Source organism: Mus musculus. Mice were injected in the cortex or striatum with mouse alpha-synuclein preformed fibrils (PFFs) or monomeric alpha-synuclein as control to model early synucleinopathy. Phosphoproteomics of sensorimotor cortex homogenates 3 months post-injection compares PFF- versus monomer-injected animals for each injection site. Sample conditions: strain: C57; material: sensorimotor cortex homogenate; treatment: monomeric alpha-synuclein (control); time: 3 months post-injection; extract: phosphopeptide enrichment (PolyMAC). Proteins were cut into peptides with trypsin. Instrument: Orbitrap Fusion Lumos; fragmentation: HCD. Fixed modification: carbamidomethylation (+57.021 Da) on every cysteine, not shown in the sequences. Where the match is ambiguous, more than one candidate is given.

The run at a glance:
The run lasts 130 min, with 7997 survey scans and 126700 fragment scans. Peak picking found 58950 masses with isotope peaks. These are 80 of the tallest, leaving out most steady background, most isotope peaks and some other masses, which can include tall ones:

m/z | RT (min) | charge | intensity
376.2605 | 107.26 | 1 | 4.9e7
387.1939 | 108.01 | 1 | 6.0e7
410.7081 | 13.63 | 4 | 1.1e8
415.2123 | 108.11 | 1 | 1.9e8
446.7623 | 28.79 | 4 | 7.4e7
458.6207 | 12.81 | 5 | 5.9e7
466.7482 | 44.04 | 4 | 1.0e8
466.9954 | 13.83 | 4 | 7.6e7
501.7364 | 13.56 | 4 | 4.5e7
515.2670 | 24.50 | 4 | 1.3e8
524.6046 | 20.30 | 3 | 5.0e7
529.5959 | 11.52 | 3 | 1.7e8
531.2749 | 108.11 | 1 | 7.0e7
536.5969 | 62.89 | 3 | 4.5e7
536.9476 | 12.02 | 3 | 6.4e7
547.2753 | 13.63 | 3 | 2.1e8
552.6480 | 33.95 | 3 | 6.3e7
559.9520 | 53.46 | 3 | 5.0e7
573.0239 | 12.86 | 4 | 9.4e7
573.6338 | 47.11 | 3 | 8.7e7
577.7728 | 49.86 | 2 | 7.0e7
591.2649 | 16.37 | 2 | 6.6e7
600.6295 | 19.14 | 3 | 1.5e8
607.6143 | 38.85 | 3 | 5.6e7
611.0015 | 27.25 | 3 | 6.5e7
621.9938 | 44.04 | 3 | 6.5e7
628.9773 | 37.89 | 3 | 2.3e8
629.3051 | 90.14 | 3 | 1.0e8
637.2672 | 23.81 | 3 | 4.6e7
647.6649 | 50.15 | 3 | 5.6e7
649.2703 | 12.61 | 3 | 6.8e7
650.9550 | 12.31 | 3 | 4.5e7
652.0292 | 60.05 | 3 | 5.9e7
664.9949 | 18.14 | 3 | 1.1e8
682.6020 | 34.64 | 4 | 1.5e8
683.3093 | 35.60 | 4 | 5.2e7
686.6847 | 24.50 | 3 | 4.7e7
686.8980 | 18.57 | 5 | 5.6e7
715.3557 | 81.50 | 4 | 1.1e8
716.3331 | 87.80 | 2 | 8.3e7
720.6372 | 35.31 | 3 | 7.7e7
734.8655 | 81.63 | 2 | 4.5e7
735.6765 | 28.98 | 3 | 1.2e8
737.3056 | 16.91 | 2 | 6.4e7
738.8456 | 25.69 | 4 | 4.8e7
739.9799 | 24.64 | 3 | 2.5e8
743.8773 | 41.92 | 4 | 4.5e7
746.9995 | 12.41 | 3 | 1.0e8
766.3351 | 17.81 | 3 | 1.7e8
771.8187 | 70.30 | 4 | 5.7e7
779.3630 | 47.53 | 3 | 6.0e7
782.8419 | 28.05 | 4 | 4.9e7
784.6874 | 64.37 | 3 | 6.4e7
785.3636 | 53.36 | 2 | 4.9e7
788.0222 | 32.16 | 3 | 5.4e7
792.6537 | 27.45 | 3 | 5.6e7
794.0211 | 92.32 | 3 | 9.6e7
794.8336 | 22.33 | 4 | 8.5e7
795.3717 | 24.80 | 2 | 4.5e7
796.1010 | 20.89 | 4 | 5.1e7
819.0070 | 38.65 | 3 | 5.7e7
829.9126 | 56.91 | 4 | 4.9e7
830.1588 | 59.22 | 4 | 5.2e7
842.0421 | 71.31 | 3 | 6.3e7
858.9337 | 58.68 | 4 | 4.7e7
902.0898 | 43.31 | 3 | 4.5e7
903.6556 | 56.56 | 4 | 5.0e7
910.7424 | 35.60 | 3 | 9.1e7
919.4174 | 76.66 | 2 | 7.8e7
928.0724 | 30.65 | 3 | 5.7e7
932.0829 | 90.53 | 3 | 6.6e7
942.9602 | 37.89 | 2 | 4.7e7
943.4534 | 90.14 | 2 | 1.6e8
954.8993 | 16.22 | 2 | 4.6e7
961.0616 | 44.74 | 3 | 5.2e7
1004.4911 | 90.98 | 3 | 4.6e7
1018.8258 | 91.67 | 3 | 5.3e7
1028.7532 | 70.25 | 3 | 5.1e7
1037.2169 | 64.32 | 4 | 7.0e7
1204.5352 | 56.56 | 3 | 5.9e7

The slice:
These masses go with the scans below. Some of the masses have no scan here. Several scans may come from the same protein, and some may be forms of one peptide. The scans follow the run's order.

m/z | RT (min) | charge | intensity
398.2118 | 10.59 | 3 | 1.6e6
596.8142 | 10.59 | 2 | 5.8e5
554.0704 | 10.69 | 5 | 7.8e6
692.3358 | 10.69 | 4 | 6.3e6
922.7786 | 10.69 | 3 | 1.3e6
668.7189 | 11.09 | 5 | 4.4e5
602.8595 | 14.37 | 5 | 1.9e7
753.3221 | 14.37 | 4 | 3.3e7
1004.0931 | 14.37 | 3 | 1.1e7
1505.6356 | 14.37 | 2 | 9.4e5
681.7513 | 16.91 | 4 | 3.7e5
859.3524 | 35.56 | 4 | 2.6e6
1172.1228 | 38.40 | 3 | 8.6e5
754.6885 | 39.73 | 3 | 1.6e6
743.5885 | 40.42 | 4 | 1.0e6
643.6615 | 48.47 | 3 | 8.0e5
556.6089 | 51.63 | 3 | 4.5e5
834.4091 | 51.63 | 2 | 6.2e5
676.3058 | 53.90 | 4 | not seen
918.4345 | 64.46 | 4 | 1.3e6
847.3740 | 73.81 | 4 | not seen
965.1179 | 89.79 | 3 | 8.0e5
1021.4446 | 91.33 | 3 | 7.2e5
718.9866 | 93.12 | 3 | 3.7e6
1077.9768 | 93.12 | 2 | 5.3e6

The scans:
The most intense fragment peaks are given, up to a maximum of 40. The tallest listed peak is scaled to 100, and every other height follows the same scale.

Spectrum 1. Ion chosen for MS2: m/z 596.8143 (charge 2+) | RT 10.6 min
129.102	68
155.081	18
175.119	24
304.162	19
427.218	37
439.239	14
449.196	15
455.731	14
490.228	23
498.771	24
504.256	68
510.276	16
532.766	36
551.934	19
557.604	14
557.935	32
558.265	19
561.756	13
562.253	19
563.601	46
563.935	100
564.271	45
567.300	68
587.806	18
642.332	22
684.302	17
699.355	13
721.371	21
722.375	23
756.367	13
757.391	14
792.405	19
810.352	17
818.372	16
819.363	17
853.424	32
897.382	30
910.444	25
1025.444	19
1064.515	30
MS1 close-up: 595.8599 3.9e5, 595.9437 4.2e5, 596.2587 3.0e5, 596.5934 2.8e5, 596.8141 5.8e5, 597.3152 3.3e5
Identified fragments:
504.256 y13(2+)
427.218 y11(2+)
532.766 y14(2+)
853.424 y11
1064.515 y14
910.444 y12
175.119 y1
642.332 y8
587.806 precursor-H2O(2+)
455.731 y12(2+)
756.367 y10
699.355 y9
Interpretation: KGPGPGGPGGAGGAR (99%)
Source protein: Neurogranin (Nrgn, P60761)

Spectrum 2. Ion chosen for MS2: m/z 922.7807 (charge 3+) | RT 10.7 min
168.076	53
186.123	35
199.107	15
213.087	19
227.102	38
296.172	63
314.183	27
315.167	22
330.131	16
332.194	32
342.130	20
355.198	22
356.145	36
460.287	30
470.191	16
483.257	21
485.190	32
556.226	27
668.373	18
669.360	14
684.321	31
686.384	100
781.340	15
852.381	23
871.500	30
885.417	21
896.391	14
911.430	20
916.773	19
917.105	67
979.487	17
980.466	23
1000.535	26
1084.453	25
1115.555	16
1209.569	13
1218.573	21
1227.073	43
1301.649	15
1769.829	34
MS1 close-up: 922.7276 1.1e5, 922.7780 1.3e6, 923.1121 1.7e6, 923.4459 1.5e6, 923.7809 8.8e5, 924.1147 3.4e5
Identified fragments:
686.384 y6
917.105 precursor-NH3(3+)
296.172 b3-H2O
168.076 b2-H2O
1227.073 y22(2+)
227.102 int(PE)
356.145 int(PEE)
186.123 y2-H2O
1769.829 y16
485.190 int(PEEE)
332.194 y3
684.321 int(PEEEAK)
460.287 y4
871.500 y8
314.183 b3
556.226 int(PEEEA)
1000.535 y9
852.381 b8-NH3
980.466 b9-NH3
355.198 int(KPE)
315.167 y3-NH3
483.257 int(PEKQ)
1218.573 y22-NH3(2+)
885.417 y16(2+)
342.130 int(PDE)
916.773 precursor-H2O(3+)
213.087 int(PD)
668.373 y6-H2O
979.487 b9-H2O
1115.555 y10
470.191 int(PDEQ)
330.131 int(EEA)
199.107 int(PE-CO)
781.340 b7-NH3
669.360 y6-NH3
1209.569 b11
Interpretation: QGKPEEEAKPDEQGQDEGKPEKQGK (90%)
Source protein: Transcription elongation factor A protein-like 3 (Tceal3, Q8R0A5)

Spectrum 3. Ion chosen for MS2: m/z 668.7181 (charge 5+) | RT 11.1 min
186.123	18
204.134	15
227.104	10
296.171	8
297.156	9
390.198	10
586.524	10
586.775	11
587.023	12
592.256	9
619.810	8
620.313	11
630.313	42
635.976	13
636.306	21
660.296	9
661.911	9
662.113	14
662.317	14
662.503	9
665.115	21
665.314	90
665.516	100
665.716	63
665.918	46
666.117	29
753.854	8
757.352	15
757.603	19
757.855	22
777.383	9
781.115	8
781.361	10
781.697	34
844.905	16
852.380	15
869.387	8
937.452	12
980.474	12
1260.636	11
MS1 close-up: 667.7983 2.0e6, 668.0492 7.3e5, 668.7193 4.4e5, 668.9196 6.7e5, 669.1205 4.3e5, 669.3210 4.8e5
Identified fragments:
665.516 precursor-NH3(5+)+i
665.314 precursor-NH3(5+)
665.716 precursor-NH3(5+)+2i
665.918 precursor-NH3(5+)+3i
630.313 y12(2+)
781.697 y22(3+)
665.115 precursor-H2O(5+)
186.123 y2-H2O
844.905 y16(2+)
204.134 y2
852.380 b8-NH3
980.474 b9-NH3
937.452 y18(2+)
390.198 y4
592.256 y6
297.156 b3-NH3
296.171 b3-H2O
Interpretation: QGKPEEEAKPDEQGQDEGKPEKQGKSDGEGK (90%)
Source protein: Transcription elongation factor A protein-like 3 (Tceal3, Q8R0A5)

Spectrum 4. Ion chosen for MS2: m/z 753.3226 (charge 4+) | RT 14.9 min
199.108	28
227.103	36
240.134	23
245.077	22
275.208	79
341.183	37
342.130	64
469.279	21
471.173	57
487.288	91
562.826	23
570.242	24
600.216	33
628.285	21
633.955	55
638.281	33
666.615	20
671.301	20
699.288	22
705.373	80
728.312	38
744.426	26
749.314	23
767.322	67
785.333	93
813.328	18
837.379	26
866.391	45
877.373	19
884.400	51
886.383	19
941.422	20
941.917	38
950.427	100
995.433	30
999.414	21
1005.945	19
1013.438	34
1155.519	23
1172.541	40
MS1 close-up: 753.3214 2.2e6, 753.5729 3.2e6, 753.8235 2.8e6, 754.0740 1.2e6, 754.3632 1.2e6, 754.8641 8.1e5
Identified fragments:
950.427 y16-H3PO4(2+)
785.333 b7
487.288 y4
275.208 y2
767.322 b7-H2O
342.130 int(PED)
471.173 int(PEDE)
884.400 b8
866.391 b8-H2O
1172.541 y10-H3PO4
728.312 int(PEDEEK)
341.183 int(KPD)
227.103 int(PE)
1013.438 b9
638.281 b6-H2O
600.216 int(PEDEE)
995.433 b9-H2O
199.108 int(PE-CO)
837.379 y14-H3PO4(2+)
744.426 y6
570.242 int(PEDEV)
699.288 int(PEDEVE)
245.077 int(ED)
999.414 y16(2+)
469.279 y4-H2O
666.615 y16(3+)
Interpretation: EGKPEDEVEPEDEEKS[Phospho]DEDEKPDKK (90%)
Source protein: Transcription elongation factor A protein-like 3 (Tceal3, Q8R0A5)

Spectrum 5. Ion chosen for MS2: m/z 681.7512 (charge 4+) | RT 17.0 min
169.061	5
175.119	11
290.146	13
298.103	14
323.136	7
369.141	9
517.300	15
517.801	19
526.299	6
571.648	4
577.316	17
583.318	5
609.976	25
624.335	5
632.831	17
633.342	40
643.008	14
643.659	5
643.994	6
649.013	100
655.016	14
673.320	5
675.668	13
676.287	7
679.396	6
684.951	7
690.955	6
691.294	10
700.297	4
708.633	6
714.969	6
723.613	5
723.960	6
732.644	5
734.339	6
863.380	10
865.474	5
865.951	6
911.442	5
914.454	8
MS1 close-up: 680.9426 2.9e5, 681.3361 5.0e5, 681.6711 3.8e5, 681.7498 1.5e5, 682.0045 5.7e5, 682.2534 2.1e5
Identified fragments:
298.103 b3-H2O
290.146 y2
175.119 y1
863.380 y7
369.141 b4-H2O
734.339 y6
169.061 b2-H2O
Interpretation: EGEAAGGDHETES[Phospho]TS[Phospho]DKETDIDDR (15%) or EGEAAGGDHET[Phospho]ESTS[Phospho]DKETDIDDR (10%) or EGEAAGGDHET[Phospho]ES[Phospho]TSDKETDIDDR (10%) or EGEAAGGDHETES[Phospho]T[Phospho]SDKETDIDDR (5%)
The site of the modification is ambiguous.
Source protein: Phosphatidate cytidylyltransferase 1 (Cds1, P98191), if the peptide is right

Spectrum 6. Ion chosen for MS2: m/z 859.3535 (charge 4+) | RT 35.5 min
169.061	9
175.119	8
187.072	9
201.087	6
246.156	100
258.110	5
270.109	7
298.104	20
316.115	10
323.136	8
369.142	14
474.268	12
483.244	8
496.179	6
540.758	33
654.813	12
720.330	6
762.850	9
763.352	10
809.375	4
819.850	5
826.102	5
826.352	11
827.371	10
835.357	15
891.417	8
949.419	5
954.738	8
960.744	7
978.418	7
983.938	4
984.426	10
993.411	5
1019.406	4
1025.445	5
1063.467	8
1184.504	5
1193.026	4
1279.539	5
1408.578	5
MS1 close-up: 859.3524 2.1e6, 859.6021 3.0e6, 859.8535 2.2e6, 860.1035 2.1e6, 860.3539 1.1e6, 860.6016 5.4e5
Identified fragments:
246.156 y2
540.758 y9(2+)
298.104 b3-H2O
369.142 b4-H2O
654.813 y11(2+)
474.268 y4
763.352 y13(2+)+i
827.371 y14(2+)
316.115 b3
169.061 b2-H2O
762.850 y13(2+)
187.072 b2
891.417 y15(2+)
483.244 y8(2+)
175.119 y1
201.087 int(EA)
258.110 int(GEA)
809.375 y7
983.938 y17-NH3(2+)
Interpretation: EGEAAGGDHETES[Phospho]TSDKETDIDDRYGDLDAR (30%) or EGEAAGGDHETESTS[Phospho]DKETDIDDRYGDLDAR (25%) or EGEAAGGDHET[Phospho]ESTSDKETDIDDRYGDLDAR (20%) or EGEAAGGDHETEST[Phospho]SDKETDIDDRYGDLDAR (15%)
The site of the modification is ambiguous.
Source protein: Phosphatidate cytidylyltransferase 1 (Cds1, P98191)

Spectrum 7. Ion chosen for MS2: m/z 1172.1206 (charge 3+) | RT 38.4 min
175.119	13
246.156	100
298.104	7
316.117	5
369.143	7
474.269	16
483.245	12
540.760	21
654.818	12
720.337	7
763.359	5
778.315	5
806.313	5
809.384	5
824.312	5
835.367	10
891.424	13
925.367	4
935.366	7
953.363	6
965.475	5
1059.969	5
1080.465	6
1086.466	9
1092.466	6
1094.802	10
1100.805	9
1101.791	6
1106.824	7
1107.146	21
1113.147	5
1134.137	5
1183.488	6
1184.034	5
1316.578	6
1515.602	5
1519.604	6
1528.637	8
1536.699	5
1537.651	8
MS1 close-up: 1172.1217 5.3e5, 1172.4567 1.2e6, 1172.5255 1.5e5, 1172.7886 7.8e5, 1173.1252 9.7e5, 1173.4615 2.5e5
Identified fragments:
246.156 y2
540.760 y9(2+)
474.269 y4
891.424 y15(2+)
175.119 y1
654.818 y11(2+)
483.245 y8(2+)
369.143 b4-H2O
935.366 b10-H2O
298.104 b3-H2O
953.363 b10
806.313 b9-H2O
824.312 b9
809.384 y7
965.475 y8
316.117 b3
1515.602 y27-H3PO4(2+)
925.367 a10
Interpretation: EGEAAGGDHETES[Phospho]TS[Phospho]DKETDIDDRYGDLDAR (20%) or EGEAAGGDHET[Phospho]ES[Phospho]TSDKETDIDDRYGDLDAR (20%) or EGEAAGGDHET[Phospho]ESTS[Phospho]DKETDIDDRYGDLDAR (15%) or EGEAAGGDHETES[Phospho]T[Phospho]SDKETDIDDRYGDLDAR (15%)
The site of the modification is ambiguous.
Source protein: Phosphatidate cytidylyltransferase 1 (Cds1, P98191), if the peptide is right

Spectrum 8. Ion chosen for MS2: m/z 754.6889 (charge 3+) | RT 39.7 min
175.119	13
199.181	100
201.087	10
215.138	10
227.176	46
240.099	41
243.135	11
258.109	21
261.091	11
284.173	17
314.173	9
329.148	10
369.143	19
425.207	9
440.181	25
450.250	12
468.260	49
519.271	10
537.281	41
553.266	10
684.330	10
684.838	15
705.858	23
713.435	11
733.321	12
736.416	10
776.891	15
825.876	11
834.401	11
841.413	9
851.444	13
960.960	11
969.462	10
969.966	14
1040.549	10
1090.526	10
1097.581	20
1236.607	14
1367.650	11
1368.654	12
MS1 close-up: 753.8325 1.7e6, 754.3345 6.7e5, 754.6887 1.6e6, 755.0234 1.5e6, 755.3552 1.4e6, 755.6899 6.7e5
Identified fragments:
199.181 a2
468.260 y4
227.176 b2
240.099 int(EQ-H2O)
537.281 y5-H3PO4
258.109 int(EQ)
284.173 y2
684.838 y12-H3PO4(2+)+i
1236.607 y11-H3PO4
969.966 y17-H3PO4(2+)+i
851.444 y8-H3PO4
450.250 y4-H2O
733.321 y12(2+)
1368.654 y12-H3PO4+i
1367.650 y12-H3PO4
243.135 int(LE)
261.091 int(ME)
834.401 y7
969.462 y17-H3PO4(2+)
736.416 y7-H3PO4
684.330 y12-H3PO4(2+)
329.148 int(QEA)
201.087 int(EA)
314.173 int(EAL)
Interpretation: LLEQEALMEQQDAKS[Phospho]PSHK (80%) or LLEQEALMEQQDAKSPS[Phospho]HK (10%)
The site of the modification is ambiguous.
Source protein: Formin-like protein 2 (Fmnl2, A2APV2)

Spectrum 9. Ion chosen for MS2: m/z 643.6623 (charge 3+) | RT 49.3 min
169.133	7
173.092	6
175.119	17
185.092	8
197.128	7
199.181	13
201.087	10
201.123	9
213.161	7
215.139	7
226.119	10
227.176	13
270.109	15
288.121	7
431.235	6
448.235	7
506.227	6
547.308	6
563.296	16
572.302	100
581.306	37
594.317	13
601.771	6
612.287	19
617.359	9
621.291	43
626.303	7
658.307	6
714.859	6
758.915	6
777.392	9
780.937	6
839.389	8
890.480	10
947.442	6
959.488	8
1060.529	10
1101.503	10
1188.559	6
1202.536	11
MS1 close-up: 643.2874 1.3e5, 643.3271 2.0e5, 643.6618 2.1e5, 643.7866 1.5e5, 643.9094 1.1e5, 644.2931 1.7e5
Identified fragments:
270.109 b3-H2O
1202.536 y11
1101.503 y10
617.359 y6
288.121 b3
658.307 y12(2+)
714.859 y13(2+)
601.771 y11(2+)
Interpretation: GTEVIIITTDTS[Phospho]PSGTKK with an M+1 precursor (50%) or GTEVIIITTDT[Phospho]SPSGTKK with an M+1 precursor (10%) or GTEVIIITT[Phospho]DTSPSGTKK with an M+1 precursor (10%) or GTEVIIIT[Phospho]TDTSPSGTKK with an M+1 precursor (5%)
The site of the modification is ambiguous.
Source protein: Ankyrin repeat domain 34A (Ankrd34a, B2RW11), if the peptide is right

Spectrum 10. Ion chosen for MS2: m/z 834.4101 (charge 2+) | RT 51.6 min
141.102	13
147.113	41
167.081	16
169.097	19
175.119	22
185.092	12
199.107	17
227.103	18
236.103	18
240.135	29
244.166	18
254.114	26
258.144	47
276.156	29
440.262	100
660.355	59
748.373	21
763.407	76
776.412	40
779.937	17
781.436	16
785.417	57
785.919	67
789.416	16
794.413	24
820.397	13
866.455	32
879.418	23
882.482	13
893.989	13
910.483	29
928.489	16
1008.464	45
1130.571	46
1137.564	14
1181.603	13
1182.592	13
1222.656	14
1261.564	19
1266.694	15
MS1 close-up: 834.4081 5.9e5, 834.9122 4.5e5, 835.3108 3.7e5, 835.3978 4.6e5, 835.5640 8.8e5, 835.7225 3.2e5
Identified fragments:
440.262 b4-H3PO4
785.919 precursor-H3PO4(2+)+i
660.355 y6
785.417 precursor-H3PO4(2+)
258.144 y2-H2O
1130.571 y10
1008.464 b8
147.113 y1
276.156 y2
910.483 b8-H3PO4
879.418 b7
748.373 b6
1261.564 b11-H2O
227.103 int(EP)
199.107 int(EP-CO)
781.436 b7-H3PO4
167.081 int(PS-H2O)
1181.603 b11-H3PO4
185.092 int(PS)
Interpretation: RITS[Phospho]PLMEPSSIEK (95%) or RIT[Phospho]SPLMEPSSIEK (5%)
The site of the modification is ambiguous.
Source protein: Proteasome subunit alpha type-5 (Psma5, Q9Z2U1)

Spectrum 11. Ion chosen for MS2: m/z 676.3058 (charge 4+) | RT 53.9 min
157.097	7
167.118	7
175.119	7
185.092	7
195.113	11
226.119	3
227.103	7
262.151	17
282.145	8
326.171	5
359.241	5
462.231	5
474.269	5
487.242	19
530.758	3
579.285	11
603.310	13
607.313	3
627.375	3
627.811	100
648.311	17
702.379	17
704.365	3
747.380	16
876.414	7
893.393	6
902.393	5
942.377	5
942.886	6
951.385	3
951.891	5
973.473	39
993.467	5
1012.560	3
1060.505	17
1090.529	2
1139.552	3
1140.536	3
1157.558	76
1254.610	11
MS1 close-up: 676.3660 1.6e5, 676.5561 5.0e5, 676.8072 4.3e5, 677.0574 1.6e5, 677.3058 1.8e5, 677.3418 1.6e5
Identified fragments:
702.379 y6
603.310 y5
175.119 y1
942.886 b18-H2O(2+)+i
902.393 b18-H3PO4(2+)
474.269 y4
359.241 y3
942.377 b18-H2O(2+)
951.891 b18(2+)+i
951.385 b18(2+)
Interpretation: EGSVS[Phospho]PKEDGAHPADTQDVVEDALR (65%) or EGS[Phospho]VSPKEDGAHPADTQDVVEDALR (15%) or EGSVSPKEDGAHPADT[Phospho]QDVVEDALR (10%)
The site of the modification is ambiguous.
Source protein: Thioredoxin-related transmembrane protein 4 (Tmx4, Q8C0L0)

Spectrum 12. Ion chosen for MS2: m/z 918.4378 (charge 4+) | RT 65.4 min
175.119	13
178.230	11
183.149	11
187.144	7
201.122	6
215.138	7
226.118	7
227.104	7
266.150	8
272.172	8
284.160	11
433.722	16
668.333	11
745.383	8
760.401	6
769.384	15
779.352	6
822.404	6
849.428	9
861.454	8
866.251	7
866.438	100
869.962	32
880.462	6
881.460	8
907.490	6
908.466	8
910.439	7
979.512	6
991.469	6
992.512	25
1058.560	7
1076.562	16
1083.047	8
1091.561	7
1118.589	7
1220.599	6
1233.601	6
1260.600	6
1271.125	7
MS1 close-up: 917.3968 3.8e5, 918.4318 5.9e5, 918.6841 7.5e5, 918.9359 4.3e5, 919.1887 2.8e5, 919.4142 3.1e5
Identified fragments:
866.438 y7
992.512 y17(2+)
1076.562 y9
433.722 y7(2+)
769.384 y6
175.119 y1
284.160 b3-H2O
668.333 y5
215.138 b2
1058.560 y9-H2O
187.144 a2
227.104 int(PE)
1260.600 y21-NH3(2+)
979.512 y8
Interpretation: ITSVSTGNLCTEEQS[Phospho]PPPRPEAYPIPTQTYTR (50%) or ITS[Phospho]VSTGNLCTEEQSPPPRPEAYPIPTQTYTR (15%) or ITSVS[Phospho]TGNLCTEEQSPPPRPEAYPIPTQTYTR (10%) or ITSVST[Phospho]GNLCTEEQSPPPRPEAYPIPTQTYTR (5%)
The site of the modification is ambiguous.
Source protein: Afadin (Afdn, Q9QZQ1)

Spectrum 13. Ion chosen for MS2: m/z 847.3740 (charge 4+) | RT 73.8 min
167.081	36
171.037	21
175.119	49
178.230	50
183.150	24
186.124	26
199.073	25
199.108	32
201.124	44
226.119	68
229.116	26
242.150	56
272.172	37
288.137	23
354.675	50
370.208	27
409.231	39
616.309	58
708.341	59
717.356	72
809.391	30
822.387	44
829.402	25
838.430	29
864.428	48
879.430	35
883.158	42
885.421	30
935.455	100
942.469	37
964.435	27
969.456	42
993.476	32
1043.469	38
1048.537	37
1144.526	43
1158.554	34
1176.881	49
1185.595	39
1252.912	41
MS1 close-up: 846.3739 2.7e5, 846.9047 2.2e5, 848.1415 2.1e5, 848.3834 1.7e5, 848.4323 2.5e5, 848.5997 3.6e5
Identified fragments:
935.455 y8
717.356 y6
616.309 y5
242.150 b2
175.119 y1
864.428 y7
1185.595 y10
1048.537 y9
879.430 y14(2+)
993.476 y16(2+)
370.208 b3
Interpretation: IQQFDDGGS[Phospho]DEEDIWEEKHIAFTPESQR (90%)
Source protein: Serine/threonine-protein phosphatase 6 regulatory subunit 3 (Ppp6r3, Q922D4)

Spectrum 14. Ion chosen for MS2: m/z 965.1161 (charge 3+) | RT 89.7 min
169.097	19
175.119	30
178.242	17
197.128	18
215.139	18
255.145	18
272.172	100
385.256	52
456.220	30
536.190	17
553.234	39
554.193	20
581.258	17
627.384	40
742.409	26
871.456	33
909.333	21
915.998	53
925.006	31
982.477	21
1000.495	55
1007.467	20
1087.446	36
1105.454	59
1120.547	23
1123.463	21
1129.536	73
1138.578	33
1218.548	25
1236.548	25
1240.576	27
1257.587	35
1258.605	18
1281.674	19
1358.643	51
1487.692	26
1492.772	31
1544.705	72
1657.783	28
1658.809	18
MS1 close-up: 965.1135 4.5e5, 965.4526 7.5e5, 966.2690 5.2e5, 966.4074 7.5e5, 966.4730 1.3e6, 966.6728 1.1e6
Identified fragments:
272.172 y2
1129.536 y9
1544.705 y13
1105.454 b9-H2O
1000.495 y8
385.256 y3
1358.643 y11
627.384 y5
553.234 b9-H2O(2+)
1257.587 y10
871.456 y7
1138.578 b10-H3PO4
456.220 b4-H3PO4
175.119 y1
1657.783 y14
1240.576 y10-NH3
742.409 y6
1487.692 y12
1236.548 b10
1218.548 b10-H2O
1123.463 b9
982.477 y8-H2O
909.333 b7
554.193 b4
197.128 int(LT-H2O)
215.139 int(LT)
255.145 y2-NH3
536.190 b4-H2O
Interpretation: ES[Phospho]RTPEELTILGETQEEEDEILPR (55%) or ESRT[Phospho]PEELTILGETQEEEDEILPR (40%)
The site of the modification is ambiguous.
Source protein: H(+)/Cl(-) exchange transporter 6 (Clcn6, O35454)

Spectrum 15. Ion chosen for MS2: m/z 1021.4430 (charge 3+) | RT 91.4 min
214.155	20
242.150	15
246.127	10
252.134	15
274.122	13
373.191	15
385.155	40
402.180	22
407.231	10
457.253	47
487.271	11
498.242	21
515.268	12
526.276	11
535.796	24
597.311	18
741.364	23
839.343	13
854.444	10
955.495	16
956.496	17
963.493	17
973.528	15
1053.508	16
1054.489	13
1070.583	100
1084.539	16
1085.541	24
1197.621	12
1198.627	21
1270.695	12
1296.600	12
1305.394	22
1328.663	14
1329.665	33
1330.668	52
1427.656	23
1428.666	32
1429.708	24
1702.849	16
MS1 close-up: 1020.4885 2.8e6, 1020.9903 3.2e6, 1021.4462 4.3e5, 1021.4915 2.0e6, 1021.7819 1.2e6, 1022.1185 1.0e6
Identified fragments:
1070.583 y10
535.796 y10(2+)
1305.394 b11
402.180 b4-H3PO4
956.496 y9-NH3
973.528 y9
1270.695 y12
487.271 y9(2+)
Interpretation: FGQS[Phospho]PSCACDDPATAFSLPPEVATSTLR (55%) or FGQSPS[Phospho]CACDDPATAFSLPPEVATSTLR (5%)
The site of the modification is ambiguous.
Source protein: XK-related protein 4 (Xkr4, Q5GH67), if the peptide is right

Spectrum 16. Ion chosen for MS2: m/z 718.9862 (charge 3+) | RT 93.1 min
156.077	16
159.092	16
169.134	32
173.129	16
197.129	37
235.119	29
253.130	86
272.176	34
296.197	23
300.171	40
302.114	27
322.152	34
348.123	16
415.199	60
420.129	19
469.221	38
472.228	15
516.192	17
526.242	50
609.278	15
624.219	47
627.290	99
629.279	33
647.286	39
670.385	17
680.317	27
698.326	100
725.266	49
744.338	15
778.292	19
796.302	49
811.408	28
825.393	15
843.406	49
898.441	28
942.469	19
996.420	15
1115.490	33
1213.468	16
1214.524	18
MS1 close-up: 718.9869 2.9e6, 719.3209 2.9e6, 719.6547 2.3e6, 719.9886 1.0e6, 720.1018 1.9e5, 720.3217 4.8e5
Identified fragments:
698.326 y7-H3PO4
627.290 y6-H3PO4
253.130 y2
415.199 b3
526.242 y5-H3PO4
725.266 y6
796.302 y7
843.406 b7
624.219 y5
300.171 b2
647.286 b5
469.221 y4-H3PO4
197.129 int(PV)
272.176 a2
322.152 y3-H3PO4
1115.490 y11-H3PO4
629.279 b5-H2O
169.134 int(PV-CO)
235.119 y2-H2O
811.408 y8-H3PO4
898.441 y9-H3PO4
302.114 int(WD)
296.197 int(PVV)
778.292 y7-H2O
420.129 y3
942.469 b8
1213.468 y11
156.077 y1
159.092 imm(W)
348.123 int(DMT)
996.420 y9
825.393 b7-H2O
744.338 b6
Interpretation: IWDMTPVVGCSLATGFS[Phospho]PH (99%)
Source protein: WD repeat and FYVE domain-containing protein 1 (Wdfy1, E9Q4P1)

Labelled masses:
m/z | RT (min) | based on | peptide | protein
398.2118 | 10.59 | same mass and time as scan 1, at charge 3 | KGPGPGGPGGAGGAR | Nrgn
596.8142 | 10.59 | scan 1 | KGPGPGGPGGAGGAR | Nrgn
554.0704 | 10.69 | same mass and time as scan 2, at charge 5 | QGKPEEEAKPDEQGQDEGKPEKQGK | Tceal3
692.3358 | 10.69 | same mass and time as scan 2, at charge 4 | QGKPEEEAKPDEQGQDEGKPEKQGK | Tceal3
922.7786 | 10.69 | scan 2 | QGKPEEEAKPDEQGQDEGKPEKQGK | Tceal3
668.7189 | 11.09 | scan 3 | QGKPEEEAKPDEQGQDEGKPEKQGKSDGEGK | Tceal3
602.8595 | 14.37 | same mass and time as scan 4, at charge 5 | EGKPEDEVEPEDEEKS[Phospho]DEDEKPDKK | Tceal3
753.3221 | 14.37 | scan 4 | EGKPEDEVEPEDEEKS[Phospho]DEDEKPDKK | Tceal3
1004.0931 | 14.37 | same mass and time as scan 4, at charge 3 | EGKPEDEVEPEDEEKS[Phospho]DEDEKPDKK | Tceal3
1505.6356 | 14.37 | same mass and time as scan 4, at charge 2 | EGKPEDEVEPEDEEKS[Phospho]DEDEKPDKK | Tceal3
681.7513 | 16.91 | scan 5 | EGEAAGGDHETES[Phospho]TS[Phospho]DKETDIDDR (only a guess) | Cds1, if the peptide is right
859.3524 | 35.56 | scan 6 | EGEAAGGDHETES[Phospho]TSDKETDIDDRYGDLDAR (site uncertain) | Cds1
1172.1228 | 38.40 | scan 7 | EGEAAGGDHETES[Phospho]TS[Phospho]DKETDIDDRYGDLDAR (only a guess) | Cds1, if the peptide is right
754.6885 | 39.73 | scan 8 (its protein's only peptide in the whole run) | LLEQEALMEQQDAKS[Phospho]PSHK (site uncertain) | Fmnl2 (rests on one peptide)
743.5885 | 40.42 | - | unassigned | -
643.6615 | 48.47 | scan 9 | GTEVIIITTDTS[Phospho]PSGTKK with an M+1 precursor (uncertain) | Ankrd34a, if the peptide is right
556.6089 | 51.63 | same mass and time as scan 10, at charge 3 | RITS[Phospho]PLMEPSSIEK (site uncertain) | Psma5
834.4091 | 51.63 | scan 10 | RITS[Phospho]PLMEPSSIEK (site uncertain) | Psma5
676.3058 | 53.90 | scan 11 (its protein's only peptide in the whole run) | EGSVS[Phospho]PKEDGAHPADTQDVVEDALR (site uncertain) | Tmx4 (rests on one peptide)
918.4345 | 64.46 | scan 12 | ITSVSTGNLCTEEQS[Phospho]PPPRPEAYPIPTQTYTR (site uncertain) | Afdn
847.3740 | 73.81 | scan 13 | IQQFDDGGS[Phospho]DEEDIWEEKHIAFTPESQR | Ppp6r3
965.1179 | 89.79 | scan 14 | ES[Phospho]RTPEELTILGETQEEEDEILPR (site uncertain) | Clcn6
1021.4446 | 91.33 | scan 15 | FGQS[Phospho]PSCACDDPATAFSLPPEVATSTLR (uncertain) | Xkr4, if the peptide is right
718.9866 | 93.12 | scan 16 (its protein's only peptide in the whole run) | IWDMTPVVGCSLATGFS[Phospho]PH | Wdfy1 (rests on one peptide)
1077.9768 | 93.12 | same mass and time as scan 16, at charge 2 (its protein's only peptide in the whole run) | IWDMTPVVGCSLATGFS[Phospho]PH | Wdfy1 (rests on one peptide)

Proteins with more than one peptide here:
- Scans 2, 3 and 4: 3 peptides of Transcription elongation factor A protein-like 3 (Tceal3, Q8R0A5). These scans cover residues 15-39 and 46-76 of its 200 residues.